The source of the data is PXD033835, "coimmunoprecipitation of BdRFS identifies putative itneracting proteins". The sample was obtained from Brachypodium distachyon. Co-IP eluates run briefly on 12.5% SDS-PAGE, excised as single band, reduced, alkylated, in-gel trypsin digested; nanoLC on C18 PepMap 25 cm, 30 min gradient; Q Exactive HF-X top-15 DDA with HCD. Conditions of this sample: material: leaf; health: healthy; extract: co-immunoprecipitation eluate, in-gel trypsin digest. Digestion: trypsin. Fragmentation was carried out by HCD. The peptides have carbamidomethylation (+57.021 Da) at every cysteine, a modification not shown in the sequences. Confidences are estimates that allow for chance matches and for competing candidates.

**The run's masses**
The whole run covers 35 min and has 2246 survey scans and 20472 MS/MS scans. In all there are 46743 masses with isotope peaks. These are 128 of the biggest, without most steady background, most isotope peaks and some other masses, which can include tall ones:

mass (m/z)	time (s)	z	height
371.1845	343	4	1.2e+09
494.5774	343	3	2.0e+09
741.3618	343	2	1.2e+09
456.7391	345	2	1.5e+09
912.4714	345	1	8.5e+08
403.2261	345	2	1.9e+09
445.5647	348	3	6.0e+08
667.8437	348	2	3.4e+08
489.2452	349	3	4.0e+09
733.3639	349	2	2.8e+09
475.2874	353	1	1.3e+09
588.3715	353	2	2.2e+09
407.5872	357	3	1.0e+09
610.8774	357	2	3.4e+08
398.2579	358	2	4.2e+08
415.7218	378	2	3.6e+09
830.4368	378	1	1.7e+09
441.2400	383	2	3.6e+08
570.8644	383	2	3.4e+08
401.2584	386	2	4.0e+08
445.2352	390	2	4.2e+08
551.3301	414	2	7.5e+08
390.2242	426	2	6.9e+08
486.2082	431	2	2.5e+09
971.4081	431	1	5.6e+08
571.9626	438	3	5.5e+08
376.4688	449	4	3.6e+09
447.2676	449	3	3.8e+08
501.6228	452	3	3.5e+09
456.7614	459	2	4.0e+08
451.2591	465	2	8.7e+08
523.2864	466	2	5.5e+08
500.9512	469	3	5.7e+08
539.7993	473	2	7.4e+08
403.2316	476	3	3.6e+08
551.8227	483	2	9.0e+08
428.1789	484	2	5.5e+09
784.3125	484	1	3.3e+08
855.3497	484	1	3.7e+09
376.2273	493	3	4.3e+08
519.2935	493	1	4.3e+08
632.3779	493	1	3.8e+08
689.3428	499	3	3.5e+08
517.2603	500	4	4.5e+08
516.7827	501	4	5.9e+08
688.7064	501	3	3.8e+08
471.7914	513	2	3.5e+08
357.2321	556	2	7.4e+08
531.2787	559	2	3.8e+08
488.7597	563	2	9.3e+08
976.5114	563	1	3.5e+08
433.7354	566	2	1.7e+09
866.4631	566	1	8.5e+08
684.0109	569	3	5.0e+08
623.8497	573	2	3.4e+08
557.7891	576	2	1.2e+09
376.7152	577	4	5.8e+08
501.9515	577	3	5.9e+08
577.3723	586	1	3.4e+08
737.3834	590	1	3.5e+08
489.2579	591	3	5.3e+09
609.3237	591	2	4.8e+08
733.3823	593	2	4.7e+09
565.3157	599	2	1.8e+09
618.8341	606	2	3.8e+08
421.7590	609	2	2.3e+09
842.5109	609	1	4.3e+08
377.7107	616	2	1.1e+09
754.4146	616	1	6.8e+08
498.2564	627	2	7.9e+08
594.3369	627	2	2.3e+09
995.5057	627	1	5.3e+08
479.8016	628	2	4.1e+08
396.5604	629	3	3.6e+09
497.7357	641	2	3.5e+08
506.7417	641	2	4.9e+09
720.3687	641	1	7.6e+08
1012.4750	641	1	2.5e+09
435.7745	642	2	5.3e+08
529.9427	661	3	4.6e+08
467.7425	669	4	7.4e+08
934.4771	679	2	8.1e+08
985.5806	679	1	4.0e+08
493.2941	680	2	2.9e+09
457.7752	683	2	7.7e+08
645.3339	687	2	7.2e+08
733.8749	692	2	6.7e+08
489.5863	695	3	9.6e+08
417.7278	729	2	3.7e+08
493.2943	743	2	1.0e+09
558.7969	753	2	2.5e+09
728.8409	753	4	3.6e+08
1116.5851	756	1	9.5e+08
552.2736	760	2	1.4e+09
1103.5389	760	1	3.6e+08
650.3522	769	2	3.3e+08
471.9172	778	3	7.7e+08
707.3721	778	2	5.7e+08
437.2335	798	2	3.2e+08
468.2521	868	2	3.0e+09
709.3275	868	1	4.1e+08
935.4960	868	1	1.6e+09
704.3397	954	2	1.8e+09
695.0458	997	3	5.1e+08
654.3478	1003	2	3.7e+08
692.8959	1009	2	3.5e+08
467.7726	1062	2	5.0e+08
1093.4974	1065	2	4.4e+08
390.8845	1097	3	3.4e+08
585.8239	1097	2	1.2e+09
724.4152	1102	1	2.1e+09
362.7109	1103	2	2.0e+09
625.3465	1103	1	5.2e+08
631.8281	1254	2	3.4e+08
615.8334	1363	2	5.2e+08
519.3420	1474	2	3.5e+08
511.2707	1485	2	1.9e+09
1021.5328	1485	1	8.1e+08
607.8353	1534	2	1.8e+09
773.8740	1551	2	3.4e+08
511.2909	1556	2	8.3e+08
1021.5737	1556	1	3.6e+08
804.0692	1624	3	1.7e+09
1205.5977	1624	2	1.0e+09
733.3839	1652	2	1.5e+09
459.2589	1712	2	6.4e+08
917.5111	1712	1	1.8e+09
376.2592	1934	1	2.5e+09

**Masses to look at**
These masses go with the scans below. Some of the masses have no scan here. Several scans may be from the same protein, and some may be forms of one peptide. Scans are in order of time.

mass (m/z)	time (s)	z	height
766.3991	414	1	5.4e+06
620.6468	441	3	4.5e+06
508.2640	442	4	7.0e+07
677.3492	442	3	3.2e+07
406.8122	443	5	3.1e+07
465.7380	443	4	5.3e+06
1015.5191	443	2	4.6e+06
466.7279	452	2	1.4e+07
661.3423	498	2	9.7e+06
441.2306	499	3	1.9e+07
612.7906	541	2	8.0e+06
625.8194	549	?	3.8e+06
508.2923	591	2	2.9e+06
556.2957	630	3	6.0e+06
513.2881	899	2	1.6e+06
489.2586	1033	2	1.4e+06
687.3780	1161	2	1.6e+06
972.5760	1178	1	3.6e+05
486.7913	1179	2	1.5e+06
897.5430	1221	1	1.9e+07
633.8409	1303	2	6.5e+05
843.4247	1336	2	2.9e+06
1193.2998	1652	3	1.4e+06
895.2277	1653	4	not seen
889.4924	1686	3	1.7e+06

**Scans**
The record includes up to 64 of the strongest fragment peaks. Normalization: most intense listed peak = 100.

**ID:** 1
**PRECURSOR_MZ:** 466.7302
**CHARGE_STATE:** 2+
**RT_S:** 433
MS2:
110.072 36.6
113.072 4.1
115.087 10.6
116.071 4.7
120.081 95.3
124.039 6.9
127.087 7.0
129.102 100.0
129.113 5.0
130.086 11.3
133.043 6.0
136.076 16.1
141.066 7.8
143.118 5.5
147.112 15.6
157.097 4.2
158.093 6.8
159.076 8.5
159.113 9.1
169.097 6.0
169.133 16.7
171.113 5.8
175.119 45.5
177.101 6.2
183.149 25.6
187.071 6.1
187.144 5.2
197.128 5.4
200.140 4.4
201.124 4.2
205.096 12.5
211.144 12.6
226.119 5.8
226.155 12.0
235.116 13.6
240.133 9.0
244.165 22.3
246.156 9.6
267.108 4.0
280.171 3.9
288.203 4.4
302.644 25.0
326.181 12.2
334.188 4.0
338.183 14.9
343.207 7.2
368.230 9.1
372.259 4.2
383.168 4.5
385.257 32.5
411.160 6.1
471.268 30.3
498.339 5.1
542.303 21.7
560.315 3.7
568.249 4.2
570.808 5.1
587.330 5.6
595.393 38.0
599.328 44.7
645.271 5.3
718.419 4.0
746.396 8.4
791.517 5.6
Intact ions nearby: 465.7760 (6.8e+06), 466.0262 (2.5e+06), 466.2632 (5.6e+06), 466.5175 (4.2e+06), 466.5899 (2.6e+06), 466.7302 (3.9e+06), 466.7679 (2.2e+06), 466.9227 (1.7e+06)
Potential peptides:
  ADFGAGAPAR (0.90)
Assigned peaks:
120.081	immonium F
129.113	immonium R
158.093	y1-NH3
159.076	a2
175.119	y1
187.071	b2
226.119	int GAP
240.133	int APA
246.156	y2
326.181	y3-NH3
343.207	y3
471.268	y5
542.303	y6
599.328	y7
746.396	y8

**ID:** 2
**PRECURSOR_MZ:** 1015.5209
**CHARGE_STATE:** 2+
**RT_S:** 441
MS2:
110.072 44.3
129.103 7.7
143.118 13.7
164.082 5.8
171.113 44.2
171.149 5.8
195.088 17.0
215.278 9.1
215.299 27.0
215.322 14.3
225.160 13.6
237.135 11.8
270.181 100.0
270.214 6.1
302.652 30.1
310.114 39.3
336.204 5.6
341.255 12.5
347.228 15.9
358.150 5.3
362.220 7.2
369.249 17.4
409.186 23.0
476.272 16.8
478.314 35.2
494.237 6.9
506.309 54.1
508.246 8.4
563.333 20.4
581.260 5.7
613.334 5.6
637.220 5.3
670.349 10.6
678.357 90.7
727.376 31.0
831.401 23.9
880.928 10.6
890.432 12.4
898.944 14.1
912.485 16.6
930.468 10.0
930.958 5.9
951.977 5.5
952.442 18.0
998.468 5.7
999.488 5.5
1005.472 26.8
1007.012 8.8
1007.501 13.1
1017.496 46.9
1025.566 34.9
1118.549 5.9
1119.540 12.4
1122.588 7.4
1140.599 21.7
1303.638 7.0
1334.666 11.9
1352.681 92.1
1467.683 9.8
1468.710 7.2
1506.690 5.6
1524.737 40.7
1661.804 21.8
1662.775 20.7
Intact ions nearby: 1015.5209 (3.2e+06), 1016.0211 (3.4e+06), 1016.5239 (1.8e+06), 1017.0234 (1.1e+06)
Potential peptides:
  AVVVHGDPDDLGKGGHELSK (0.99)
Assigned peaks:
110.072	immonium H
129.103	y1-H2O
143.118	a2
171.113	b2
195.088	int HG
237.135	int VH
270.181	b3
310.114	int HGD
336.204	int VVH
341.255	a4
347.228	y3
369.249	b4
409.186	int VHGD
476.272	y4
478.314	a5
494.237	b10-H2O++
506.309	b5
563.333	b6
613.334	y5
670.349	y6
678.357	b7
727.376	y7
831.401	y16++
880.928	y17++
890.432	b9
898.944	b18++
912.485	y9
930.468	y18++
1005.472	b10
1007.012	p-NH3++
1025.566	y10
1118.549	b11
1122.588	y11-H2O
1140.599	y11
1334.666	y13-H2O
1352.681	y13
1467.683	y14
1506.690	y15-H2O
1524.737	y15
1661.804	y16

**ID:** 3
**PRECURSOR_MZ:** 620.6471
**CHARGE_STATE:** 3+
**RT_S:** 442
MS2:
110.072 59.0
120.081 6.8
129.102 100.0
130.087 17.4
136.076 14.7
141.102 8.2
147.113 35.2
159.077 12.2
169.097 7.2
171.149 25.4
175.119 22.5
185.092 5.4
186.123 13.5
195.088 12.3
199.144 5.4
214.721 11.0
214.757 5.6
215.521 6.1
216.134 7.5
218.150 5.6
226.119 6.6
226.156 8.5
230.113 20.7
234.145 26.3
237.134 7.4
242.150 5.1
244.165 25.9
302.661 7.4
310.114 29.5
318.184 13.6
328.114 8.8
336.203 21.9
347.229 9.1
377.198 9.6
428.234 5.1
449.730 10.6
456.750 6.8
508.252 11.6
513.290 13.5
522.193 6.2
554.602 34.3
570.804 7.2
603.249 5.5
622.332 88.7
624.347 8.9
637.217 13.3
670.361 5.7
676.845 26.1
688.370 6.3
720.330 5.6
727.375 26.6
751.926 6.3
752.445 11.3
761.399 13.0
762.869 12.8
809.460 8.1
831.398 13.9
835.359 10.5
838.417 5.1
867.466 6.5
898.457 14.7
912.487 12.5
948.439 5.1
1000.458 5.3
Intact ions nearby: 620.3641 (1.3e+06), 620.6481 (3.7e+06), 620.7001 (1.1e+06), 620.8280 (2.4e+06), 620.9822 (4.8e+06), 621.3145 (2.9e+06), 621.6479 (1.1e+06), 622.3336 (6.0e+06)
Relative to scan 2, the neutral mass is about 170.11 Da lighter. The two peak together, so the shorter may have broken off the longer in the ion source. Shared peaks include scan 2's y3, y7, y9 and y16++. Shifted by that mass: scan 2's b4 to 199.144 (b2 here), b5 to 336.203 (b3 here), b7 to 508.252 (b5 here), b9 to 720.330 (b7 here), b10 to 835.359 (b8 here).
Potential peptides:
  VVHGDPDDLGKGGHELSK (0.99)
Assigned peaks:
110.072	immonium H
129.102	y1-H2O
130.087	y1-NH3
147.113	y1
171.149	a2
199.144	b2
216.134	y2-H2O
234.145	y2
310.114	int HGD
328.114	int DPD
336.203	b3
347.229	y3
428.234	y8++
456.750	y9++
508.252	b5
513.290	y10++
554.602	y16+++
570.804	y11++
676.845	y13++
720.330	b7
727.375	y7
762.869	y15++
831.398	y16++
835.359	b8
912.487	y9
948.439	b9

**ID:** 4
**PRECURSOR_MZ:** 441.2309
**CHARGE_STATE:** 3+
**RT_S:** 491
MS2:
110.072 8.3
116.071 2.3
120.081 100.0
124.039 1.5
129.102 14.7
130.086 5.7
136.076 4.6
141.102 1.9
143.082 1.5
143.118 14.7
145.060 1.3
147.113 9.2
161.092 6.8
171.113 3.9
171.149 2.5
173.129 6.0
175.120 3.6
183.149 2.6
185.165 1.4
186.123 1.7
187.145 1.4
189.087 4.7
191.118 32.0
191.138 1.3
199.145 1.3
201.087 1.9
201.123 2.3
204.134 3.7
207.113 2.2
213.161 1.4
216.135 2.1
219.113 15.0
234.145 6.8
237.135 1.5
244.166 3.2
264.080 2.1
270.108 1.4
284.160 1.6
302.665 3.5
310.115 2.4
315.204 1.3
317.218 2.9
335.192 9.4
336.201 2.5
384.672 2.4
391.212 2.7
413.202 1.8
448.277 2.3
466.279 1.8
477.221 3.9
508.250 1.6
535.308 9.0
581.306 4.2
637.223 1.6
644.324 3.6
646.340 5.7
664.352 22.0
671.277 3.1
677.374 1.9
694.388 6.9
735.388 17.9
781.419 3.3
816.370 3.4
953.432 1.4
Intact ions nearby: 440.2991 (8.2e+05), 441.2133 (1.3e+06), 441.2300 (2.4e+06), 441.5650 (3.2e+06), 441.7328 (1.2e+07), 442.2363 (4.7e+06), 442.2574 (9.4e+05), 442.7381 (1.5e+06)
Against scan 2, the neutral mass is about 708.36 Da lighter. Shared peaks include that scan's b2. Moved by the same mass: that scan's y9 to 204.134 (y2 here), y10 to 317.218 (y3 here), y13 to 644.324 (y6 here), y15 to 816.370 (y8 here), y16 to 953.432 (y9 here).
Potential peptides:
  AVVVHGDPDDLGK (0.99)
Assigned peaks:
110.072	immonium H
129.102	y1-H2O
130.086	y1-NH3
143.118	a2
147.113	y1
171.113	b2
186.123	y2-H2O
204.134	y2
317.218	y3
477.221	y9++
644.324	y6
816.370	y8
953.432	y9

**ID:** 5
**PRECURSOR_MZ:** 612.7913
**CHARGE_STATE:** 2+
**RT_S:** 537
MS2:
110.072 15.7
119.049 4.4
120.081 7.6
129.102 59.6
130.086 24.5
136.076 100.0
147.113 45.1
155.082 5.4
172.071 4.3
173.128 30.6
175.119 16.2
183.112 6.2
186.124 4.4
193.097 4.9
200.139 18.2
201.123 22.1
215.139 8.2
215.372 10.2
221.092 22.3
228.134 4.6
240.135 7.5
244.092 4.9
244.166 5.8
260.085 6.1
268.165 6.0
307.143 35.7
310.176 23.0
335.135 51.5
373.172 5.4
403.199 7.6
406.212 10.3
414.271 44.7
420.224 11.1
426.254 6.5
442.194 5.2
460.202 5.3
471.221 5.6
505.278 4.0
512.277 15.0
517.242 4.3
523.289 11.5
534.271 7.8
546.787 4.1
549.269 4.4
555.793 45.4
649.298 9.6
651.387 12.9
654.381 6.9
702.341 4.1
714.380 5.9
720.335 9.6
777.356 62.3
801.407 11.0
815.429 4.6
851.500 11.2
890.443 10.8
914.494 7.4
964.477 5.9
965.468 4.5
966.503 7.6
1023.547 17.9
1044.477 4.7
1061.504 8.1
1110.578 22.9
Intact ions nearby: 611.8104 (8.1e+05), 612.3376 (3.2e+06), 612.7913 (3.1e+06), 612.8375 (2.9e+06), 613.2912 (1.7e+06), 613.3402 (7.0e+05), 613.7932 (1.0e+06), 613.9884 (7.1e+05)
Potential peptides:
  YGNIGADQVCK (0.99)
Assigned peaks:
129.102	y1-H2O
130.086	y1-NH3
136.076	immonium Y
147.113	y1
172.071	int GN
193.097	a2
200.139	int NI-CO
221.092	b2
228.134	int NI
244.092	int DQ
307.143	y2
335.135	b3
406.212	y3
517.242	y4-NH3
534.271	y4
649.298	y5
720.335	y6
777.356	y7
890.443	y8
1044.477	y10-NH3
1061.504	y10
Probable second peptide in the scan: ISGDSLKNVYK (2+, m/z 612.34): b2 201.123, y2 310.176, b4 373.172, b5 460.202, y4 523.289, y5 651.387, b8 815.429, y7 851.500, b9 914.494, y9 1023.547, y10 1110.578

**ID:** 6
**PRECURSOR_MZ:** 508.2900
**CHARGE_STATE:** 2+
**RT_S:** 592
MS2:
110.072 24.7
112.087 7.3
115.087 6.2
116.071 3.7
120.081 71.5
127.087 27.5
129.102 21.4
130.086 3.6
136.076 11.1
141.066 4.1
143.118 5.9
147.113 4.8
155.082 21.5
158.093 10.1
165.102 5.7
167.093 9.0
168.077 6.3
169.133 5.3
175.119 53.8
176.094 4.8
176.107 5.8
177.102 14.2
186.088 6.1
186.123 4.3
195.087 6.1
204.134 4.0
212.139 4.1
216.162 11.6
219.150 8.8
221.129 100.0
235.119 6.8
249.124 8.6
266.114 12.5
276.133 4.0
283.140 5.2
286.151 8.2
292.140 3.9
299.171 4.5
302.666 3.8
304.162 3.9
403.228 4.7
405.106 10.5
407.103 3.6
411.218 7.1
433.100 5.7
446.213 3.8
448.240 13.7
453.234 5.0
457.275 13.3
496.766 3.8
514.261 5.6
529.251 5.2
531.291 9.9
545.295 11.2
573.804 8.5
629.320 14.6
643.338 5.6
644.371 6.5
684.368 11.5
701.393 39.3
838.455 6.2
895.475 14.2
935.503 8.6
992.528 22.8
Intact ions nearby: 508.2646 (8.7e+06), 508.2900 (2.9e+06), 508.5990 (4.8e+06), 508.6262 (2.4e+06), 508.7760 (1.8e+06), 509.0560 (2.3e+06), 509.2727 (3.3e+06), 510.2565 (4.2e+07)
Potential peptides: unknown

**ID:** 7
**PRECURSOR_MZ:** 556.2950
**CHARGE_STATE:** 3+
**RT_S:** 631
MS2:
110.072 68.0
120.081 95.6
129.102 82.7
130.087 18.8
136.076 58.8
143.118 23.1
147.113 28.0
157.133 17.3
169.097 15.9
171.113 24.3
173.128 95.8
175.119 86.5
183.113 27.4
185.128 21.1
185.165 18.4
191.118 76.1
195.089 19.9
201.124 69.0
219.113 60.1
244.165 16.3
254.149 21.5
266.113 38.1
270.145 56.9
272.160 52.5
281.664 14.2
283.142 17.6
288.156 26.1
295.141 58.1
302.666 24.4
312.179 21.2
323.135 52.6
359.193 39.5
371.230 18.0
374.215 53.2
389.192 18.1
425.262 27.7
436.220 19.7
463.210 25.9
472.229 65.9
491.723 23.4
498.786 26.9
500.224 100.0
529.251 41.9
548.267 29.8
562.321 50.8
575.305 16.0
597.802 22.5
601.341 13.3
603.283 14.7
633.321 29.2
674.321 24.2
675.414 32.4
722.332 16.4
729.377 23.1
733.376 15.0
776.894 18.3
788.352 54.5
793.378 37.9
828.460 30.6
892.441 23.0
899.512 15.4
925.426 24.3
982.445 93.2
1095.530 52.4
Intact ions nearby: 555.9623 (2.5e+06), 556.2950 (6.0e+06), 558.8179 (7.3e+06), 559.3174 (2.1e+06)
Potential peptides:
  ISSLAVIGHNANDAQR picked at isotope +1 (0.99)
Assigned peaks:
110.072	immonium H
173.128	a2
175.119	y1
183.113	b2-H2O
201.124	b2
254.149	int SLA-H2O
270.145	b3-H2O
272.160	int SLA
288.156	b3
359.193	int SSLA
371.230	int SLAV
374.215	y3
463.210	y8++
491.723	y9++
548.267	y10++
597.802	y11++
603.283	y5
633.321	y12++
674.321	y6
733.376	y14++
776.894	y15++
925.426	y8
982.445	y9
1095.530	y10

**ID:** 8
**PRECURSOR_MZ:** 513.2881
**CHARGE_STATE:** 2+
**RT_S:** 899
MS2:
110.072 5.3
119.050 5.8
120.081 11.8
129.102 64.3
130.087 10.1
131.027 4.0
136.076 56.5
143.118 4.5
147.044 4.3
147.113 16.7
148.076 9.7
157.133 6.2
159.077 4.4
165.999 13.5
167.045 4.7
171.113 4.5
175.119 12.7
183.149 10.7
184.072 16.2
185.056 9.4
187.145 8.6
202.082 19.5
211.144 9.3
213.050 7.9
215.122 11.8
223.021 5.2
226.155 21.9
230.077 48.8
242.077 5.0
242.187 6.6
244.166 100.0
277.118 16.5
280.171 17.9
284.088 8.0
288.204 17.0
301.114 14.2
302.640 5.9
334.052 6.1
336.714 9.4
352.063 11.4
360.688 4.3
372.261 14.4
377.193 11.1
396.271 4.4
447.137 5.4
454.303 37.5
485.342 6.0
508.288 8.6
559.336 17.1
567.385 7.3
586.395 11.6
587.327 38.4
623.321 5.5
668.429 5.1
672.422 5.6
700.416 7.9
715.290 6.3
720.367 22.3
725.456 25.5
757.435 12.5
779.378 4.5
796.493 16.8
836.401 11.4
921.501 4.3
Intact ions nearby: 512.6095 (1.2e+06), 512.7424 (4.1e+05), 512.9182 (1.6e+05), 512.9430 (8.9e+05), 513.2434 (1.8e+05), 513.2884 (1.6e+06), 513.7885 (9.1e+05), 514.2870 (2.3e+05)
Potential peptides:
  NDAGTLPLPK (0.99)
Assigned peaks:
129.102	y1-H2O
130.087	y1-NH3
147.113	y1
202.082	a2
213.050	b2-NH3
226.155	y2-H2O
230.077	b2
244.166	y2
284.088	b3-NH3
301.114	b3
454.303	y4
567.385	y5
668.429	y6
725.456	y7
796.493	y8

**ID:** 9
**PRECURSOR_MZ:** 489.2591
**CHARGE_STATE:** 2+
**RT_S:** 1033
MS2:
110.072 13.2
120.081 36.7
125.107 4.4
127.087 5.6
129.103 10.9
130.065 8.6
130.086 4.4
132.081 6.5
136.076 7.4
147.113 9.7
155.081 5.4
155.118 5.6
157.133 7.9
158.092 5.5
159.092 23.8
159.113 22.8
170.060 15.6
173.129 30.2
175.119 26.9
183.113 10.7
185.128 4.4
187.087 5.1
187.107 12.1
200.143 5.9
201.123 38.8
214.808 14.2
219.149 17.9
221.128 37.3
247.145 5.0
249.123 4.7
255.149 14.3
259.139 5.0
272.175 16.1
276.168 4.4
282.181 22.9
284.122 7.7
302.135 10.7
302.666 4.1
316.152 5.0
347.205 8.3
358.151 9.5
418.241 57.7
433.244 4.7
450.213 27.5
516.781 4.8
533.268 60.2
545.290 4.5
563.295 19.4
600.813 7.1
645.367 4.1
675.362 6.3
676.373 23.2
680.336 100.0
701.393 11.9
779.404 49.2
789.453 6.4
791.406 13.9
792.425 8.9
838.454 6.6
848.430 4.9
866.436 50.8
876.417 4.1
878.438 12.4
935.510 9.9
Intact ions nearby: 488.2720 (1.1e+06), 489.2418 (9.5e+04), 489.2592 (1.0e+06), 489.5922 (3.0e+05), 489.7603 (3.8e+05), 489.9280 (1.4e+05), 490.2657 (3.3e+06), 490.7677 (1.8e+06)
Potential peptides:
  VSDLLGSMR (0.99)
Assigned peaks:
158.092	y1-NH3
159.113	a2
175.119	y1
187.107	b2
284.122	b3-H2O
302.135	b3
450.213	y4
545.290	y5-H2O
563.295	y5
676.373	y6
791.406	y7
878.438	y8

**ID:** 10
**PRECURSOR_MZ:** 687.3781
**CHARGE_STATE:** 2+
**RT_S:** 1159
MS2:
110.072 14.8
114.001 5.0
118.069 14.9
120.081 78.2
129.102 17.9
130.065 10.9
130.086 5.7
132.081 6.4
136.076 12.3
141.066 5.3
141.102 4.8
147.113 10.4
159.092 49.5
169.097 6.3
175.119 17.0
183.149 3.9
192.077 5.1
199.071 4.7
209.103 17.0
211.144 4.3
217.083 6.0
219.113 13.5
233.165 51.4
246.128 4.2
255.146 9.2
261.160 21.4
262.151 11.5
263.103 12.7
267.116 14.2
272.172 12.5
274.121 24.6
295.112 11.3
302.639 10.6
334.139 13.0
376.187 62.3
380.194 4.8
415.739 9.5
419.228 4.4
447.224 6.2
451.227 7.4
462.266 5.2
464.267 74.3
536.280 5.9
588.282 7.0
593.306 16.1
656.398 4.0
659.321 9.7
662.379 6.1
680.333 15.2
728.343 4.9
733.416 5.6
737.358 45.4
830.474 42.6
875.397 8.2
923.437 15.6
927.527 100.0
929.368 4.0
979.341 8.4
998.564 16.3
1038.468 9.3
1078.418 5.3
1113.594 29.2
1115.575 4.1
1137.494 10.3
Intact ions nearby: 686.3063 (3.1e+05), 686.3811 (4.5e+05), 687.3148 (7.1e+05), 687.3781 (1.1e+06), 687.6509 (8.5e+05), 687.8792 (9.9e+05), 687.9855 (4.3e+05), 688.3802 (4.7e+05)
Potential peptides:
  LFDAPPATVTVSR (0.99)
Assigned peaks:
120.081	immonium F
141.102	int AP-CO
169.097	int AP
175.119	y1
233.165	a2
261.160	b2
262.151	y2
263.103	int FD
334.139	int FDA
376.187	b3
415.739	y8++
419.228	a4
447.224	b4
462.266	y4
464.267	y9++
662.379	y6
733.416	y7
830.474	y8
927.527	y9
998.564	y10
1113.594	y11
Probable second peptide in the scan: AHPGGPAASEFDWGSGYTPR (3+, m/z 687.32): b2 209.103, y2 272.172, y4 536.280, y5 593.306, b8 659.321, y6 680.333, y7 737.358, b10 875.397, y8 923.437, y9 1038.468, b12 1137.494

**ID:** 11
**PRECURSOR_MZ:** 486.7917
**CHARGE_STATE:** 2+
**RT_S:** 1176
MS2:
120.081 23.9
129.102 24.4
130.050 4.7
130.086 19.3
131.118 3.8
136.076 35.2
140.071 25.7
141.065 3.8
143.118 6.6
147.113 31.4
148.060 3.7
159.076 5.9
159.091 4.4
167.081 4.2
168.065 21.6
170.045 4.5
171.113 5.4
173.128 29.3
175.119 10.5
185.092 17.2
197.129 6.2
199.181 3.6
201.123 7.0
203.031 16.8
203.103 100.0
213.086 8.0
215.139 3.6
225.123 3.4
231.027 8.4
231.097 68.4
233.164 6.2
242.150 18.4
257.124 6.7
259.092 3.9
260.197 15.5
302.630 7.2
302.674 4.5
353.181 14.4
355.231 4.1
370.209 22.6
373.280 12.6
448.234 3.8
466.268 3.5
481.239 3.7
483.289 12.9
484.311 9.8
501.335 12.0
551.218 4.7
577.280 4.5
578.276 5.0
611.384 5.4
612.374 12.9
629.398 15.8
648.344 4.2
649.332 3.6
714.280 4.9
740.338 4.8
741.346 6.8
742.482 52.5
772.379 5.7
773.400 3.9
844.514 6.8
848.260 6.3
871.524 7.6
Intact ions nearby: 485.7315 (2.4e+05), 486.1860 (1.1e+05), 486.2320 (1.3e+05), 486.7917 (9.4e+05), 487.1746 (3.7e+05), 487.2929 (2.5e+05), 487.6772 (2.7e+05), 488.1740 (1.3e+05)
Potential peptides:
  TELQQLLK (0.99)
Assigned peaks:
129.102	y1-H2O
130.086	y1-NH3
147.113	y1
203.103	a2
213.086	b2-H2O
231.097	b2
242.150	int LQ
257.124	int QQ
260.197	y2
355.231	int QLL
370.209	int LQQ
373.280	y3
483.289	int LQQL
484.311	y4-NH3
501.335	y4
612.374	y5-NH3
629.398	y5
742.482	y6
871.524	y7

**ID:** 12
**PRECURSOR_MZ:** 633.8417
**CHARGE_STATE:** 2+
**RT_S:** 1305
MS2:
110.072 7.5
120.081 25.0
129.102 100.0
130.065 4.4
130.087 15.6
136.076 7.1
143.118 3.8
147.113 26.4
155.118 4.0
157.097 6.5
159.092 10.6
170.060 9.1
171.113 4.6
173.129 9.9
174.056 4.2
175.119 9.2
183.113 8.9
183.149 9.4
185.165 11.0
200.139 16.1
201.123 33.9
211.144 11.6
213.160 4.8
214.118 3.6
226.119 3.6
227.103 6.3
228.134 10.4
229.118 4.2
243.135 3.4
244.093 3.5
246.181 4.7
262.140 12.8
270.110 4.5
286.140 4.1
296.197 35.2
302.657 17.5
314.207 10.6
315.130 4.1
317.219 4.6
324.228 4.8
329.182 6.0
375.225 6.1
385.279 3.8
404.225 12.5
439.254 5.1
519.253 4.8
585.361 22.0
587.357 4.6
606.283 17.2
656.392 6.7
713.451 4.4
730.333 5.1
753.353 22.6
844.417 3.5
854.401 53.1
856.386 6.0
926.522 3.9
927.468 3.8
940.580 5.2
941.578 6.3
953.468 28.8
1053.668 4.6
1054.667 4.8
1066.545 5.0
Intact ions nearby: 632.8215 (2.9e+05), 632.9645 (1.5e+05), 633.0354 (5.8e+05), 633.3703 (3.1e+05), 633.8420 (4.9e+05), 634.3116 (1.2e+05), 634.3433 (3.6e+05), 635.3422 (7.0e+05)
Potential peptides:
  LSIVTFSDAASR (0.99)
Assigned peaks:
120.081	immonium F
173.129	a2
175.119	y1
183.113	b2-H2O
201.123	b2
296.197	b3-H2O
314.207	b3
404.225	y4
519.253	y5
606.283	y6
753.353	y7
854.401	y8
953.468	y9
1066.545	y10
Probable second peptide in the scan: AKESAQDILNLKPLIDK (3+, m/z 632.70): y1 147.113, b2 200.139, y2 262.140, b3 329.182, y3 375.225, y5 585.361, y6 713.451, b7 730.333, y8 940.580, y9 1053.668

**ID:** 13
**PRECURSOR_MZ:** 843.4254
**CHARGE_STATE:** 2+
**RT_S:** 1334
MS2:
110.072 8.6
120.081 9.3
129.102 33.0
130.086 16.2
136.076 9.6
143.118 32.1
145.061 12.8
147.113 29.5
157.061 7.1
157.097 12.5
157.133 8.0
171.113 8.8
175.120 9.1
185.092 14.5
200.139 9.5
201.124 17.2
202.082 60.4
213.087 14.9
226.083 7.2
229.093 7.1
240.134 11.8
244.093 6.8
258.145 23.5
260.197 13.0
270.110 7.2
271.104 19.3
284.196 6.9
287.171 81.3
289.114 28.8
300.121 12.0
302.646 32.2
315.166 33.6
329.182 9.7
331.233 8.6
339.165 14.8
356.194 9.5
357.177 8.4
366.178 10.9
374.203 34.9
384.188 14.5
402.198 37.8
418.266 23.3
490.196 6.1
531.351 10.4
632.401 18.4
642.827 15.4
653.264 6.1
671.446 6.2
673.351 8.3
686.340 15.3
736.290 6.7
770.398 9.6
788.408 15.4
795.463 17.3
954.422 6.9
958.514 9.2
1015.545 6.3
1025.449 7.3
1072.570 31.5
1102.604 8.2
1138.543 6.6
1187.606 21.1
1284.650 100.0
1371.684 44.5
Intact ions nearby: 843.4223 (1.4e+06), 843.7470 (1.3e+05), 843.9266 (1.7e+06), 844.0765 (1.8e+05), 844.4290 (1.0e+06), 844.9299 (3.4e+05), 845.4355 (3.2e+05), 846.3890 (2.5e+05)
Potential peptides:
  SGGISPDGGYYTLSAIK (0.99)
Assigned peaks:
129.102	y1-H2O
130.086	y1-NH3
136.076	immonium Y
143.118	int GI-CO
145.061	b2
147.113	y1
157.097	int SP-CO
171.113	int GI
185.092	int SP
201.124	int IS
202.082	b3
213.087	int PD
240.134	int GIS-H2O
258.145	int GIS
260.197	y2
270.110	int PDG
287.171	a4
300.121	int SPD
315.166	b4
331.233	y3
374.203	a5
384.188	b5-H2O
402.198	b5
418.266	y4
490.196	int PDGGY
531.351	y5
632.401	y6
642.827	y12++
686.340	y13++
795.463	y7
958.514	y8
1015.545	y9
1072.570	y10
1187.606	y11
1284.650	y12
1371.684	y13

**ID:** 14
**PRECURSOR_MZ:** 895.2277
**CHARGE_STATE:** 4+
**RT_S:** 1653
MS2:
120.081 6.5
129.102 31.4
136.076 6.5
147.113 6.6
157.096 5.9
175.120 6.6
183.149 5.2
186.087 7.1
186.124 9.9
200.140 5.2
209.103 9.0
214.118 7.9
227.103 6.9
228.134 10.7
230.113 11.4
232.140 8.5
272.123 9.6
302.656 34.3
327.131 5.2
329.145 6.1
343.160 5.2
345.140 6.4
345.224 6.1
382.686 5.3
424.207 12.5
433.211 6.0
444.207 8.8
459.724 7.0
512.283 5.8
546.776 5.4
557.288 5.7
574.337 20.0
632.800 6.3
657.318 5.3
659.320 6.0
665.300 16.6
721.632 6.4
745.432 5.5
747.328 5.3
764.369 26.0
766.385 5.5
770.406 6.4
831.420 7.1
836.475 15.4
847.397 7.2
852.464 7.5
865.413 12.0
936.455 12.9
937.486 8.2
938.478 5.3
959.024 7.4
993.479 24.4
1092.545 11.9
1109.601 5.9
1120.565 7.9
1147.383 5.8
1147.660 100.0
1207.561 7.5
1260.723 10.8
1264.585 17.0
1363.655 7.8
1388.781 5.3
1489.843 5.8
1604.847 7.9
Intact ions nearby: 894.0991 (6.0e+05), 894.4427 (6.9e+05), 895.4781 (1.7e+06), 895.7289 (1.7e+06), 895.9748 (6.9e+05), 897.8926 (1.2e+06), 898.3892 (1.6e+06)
Potential peptides:
  HAGDLGNVTAGVDGVANINVVDTQIPLTGPHSIIGR (0.99)
Assigned peaks:
129.102	int GV-CO
157.096	int GV
175.120	y1
186.087	int AN
186.124	int NV-CO
209.103	b2
214.118	int NV
228.134	y6+++
230.113	int TQ
232.140	y2
272.123	int GVD
327.131	int DTQ-H2O
329.145	int GVDG
343.160	int GDLG
345.140	int DTQ
345.224	y3
382.686	b8++
424.207	b9-H2O++
433.211	b9++
444.207	int VDTQ
459.724	b10-H2O++
546.776	b12++
574.337	y11++
632.800	b14++
665.300	b7
745.432	y14++
747.328	b8-NH3
764.369	b8
831.420	b18++
836.475	y8
847.397	b9-H2O
852.464	y16++
865.413	b9
936.455	b10
959.024	y18++
993.479	b11
1092.545	b12
1147.660	y11
1207.561	b13
1260.723	y12
1264.585	b14
1363.655	b15
1388.781	y13
1489.843	y14
1604.847	y15

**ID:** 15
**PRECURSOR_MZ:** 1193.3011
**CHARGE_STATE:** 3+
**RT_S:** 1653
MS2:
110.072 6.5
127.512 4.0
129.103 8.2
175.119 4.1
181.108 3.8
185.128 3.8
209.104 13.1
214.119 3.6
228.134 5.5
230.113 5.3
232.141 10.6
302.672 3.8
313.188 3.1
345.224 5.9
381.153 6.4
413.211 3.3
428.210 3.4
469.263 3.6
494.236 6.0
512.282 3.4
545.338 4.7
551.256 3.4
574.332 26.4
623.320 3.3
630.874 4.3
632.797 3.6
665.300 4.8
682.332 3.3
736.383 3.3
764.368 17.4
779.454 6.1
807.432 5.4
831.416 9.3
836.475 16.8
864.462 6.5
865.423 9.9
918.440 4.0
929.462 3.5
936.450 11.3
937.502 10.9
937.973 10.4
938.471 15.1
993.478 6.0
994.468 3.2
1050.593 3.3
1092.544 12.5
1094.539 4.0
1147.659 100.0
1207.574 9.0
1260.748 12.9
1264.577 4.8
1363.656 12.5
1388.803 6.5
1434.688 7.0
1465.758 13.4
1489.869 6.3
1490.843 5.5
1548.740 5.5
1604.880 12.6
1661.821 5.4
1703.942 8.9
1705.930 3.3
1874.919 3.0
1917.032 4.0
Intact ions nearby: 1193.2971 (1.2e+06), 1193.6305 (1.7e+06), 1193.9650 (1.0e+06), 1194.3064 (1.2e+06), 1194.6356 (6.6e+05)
Same neutral mass as scan 14, in a different charge state and at about the same time. Recurring here: that scan's y2, y3, y8, y11, y11++, y12, y13 and y15.
Potential peptides:
  HAGDLGNVTAGVDGVANINVVDTQIPLTGPHSIIGR (0.99)
Assigned peaks:
110.072	immonium H
175.119	y1
181.108	a2
209.104	b2
214.119	int NV
228.134	int NI
230.113	int TQ
232.141	y2
313.188	int NVV
345.224	y3
381.153	b4
413.211	int ANIN
469.263	y9++
494.236	b5
545.338	y5
551.256	b6
574.332	y11++
630.874	y12++
632.797	b14++
665.300	b7
682.332	b15++
764.368	b8
779.454	y7
831.416	b18++
836.475	y8
865.423	b9
918.440	b10-H2O
929.462	b20-NH3++
936.450	b10
937.973	b20++
938.471	b20++ isotope
993.478	b11
1050.593	y10
1092.544	b12
1147.659	y11
1207.574	b13
1260.748	y12
1264.577	b14
1363.656	b15
1388.803	y13
1434.688	b16
1548.740	b17
1604.880	y15
1661.821	b18
1703.942	y16
1874.919	b20
1917.032	y18

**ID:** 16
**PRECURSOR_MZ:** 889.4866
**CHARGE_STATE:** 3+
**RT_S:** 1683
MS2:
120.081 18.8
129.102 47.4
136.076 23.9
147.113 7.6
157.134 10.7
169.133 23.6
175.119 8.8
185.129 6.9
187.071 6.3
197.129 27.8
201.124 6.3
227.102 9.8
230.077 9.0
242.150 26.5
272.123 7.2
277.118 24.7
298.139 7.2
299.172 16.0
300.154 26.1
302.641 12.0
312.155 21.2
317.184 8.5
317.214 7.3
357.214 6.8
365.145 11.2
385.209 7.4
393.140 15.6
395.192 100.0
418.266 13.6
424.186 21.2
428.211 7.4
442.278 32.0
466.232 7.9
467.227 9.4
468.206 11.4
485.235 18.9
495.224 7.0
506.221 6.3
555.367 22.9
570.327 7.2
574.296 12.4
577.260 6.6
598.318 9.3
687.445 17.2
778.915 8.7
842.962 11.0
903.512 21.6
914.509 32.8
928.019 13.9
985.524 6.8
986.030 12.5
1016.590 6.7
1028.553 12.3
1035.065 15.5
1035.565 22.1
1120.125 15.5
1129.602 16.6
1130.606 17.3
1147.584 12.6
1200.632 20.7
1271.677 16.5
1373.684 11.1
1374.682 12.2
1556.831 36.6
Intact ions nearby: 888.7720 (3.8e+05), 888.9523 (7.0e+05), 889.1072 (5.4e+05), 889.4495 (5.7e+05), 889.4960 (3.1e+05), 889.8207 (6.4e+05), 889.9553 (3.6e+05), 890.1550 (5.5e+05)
Potential peptides:
  ADLQGIVDGLKPGGNTNITDGLVTGLK (0.99)
Assigned peaks:
129.102	y1-H2O
147.113	y1
187.071	b2
201.124	y4-NH3++
272.123	int VDG
299.172	int LQG
300.154	b3
317.214	y3
385.209	int GIVD
418.266	y4
428.211	b4
467.227	b5-H2O
468.206	b5-NH3
485.235	b5
570.327	a6
598.318	b6
687.445	y7
778.915	y16++
842.962	y17++
903.512	y9
928.019	y19++
985.524	y20++
986.030	y20++ isotope
1016.590	y10
1035.065	y21++
1035.565	y21++ isotope
1120.125	y23++
1556.831	y16

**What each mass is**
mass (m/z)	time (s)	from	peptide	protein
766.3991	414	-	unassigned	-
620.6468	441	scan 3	VVHGDPDDLGKGGHELSK	Superoxide dismutase [Cu-Zn] (I1GRB8)
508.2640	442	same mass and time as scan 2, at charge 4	AVVVHGDPDDLGKGGHELSK	Superoxide dismutase [Cu-Zn] (I1GRB8)
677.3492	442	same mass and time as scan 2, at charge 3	AVVVHGDPDDLGKGGHELSK	Superoxide dismutase [Cu-Zn] (I1GRB8)
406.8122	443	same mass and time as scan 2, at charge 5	AVVVHGDPDDLGKGGHELSK	Superoxide dismutase [Cu-Zn] (I1GRB8)
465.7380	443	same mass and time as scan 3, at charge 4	VVHGDPDDLGKGGHELSK	Superoxide dismutase [Cu-Zn] (I1GRB8)
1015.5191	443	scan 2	AVVVHGDPDDLGKGGHELSK	Superoxide dismutase [Cu-Zn] (I1GRB8)
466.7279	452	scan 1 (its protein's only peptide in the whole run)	ADFGAGAPAR	Uncharacterized protein (I1IVH8) (rests on one peptide)
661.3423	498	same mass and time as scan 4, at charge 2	AVVVHGDPDDLGK	Superoxide dismutase [Cu-Zn] (I1GRB8)
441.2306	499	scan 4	AVVVHGDPDDLGK	Superoxide dismutase [Cu-Zn] (I1GRB8)
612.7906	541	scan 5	YGNIGADQVCK	Fibronectin type III-like domain-containing protein (I1IF60)
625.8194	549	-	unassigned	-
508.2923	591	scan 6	unassigned	-
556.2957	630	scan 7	ISSLAVIGHNANDAQR picked at isotope +1	Fibronectin type III-like domain-containing protein (I1IF60)
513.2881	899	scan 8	NDAGTLPLPK	Fibronectin type III-like domain-containing protein (I1IF60)
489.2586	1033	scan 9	VSDLLGSMR	Uncharacterized protein (A0A2K2D1N3)
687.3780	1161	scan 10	LFDAPPATVTVSR	VWFA domain-containing protein (I1I6Z5)
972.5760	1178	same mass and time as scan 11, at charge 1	TELQQLLK	VWFA domain-containing protein (I1I6Z5)
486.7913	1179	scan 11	TELQQLLK	VWFA domain-containing protein (I1I6Z5)
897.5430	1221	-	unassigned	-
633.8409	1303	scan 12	LSIVTFSDAASR	VWFA domain-containing protein (I1I6Z5)
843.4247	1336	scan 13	SGGISPDGGYYTLSAIK	Uncharacterized protein (A0A2K2D1N3)
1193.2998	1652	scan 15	HAGDLGNVTAGVDGVANINVVDTQIPLTGPHSIIGR	Superoxide dismutase [Cu-Zn] (I1GRB8)
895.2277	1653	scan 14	HAGDLGNVTAGVDGVANINVVDTQIPLTGPHSIIGR	Superoxide dismutase [Cu-Zn] (I1GRB8)
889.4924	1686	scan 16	ADLQGIVDGLKPGGNTNITDGLVTGLK	VWFA domain-containing protein (I1I6Z5)

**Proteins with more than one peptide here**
- Scans 2, 3, 4, 14 and 15: 4 peptides of Superoxide dismutase [Cu-Zn] (LOC100840092, I1GRB8). These scans cover residues 79-134 of its 152 residues.
- Scans 5, 7 and 8: 3 peptides of Fibronectin type III-like domain-containing protein (LOC100826449, I1IF60). These scans cover residues 376-386, 406-415 and 418-433 of its 786 residues.
- Scans 9 and 13: 2 peptides of Uncharacterized protein (BRADI_3g37130v3, A0A2K2D1N3). These scans cover residues 216-224 and 280-296 of its 356 residues.
- Scans 10, 11, 12 and 16: 4 peptides of VWFA domain-containing protein (LOC100838814, I1I6Z5). These scans cover residues 99-110, 123-149, 318-330 and 401-408 of its 519 residues.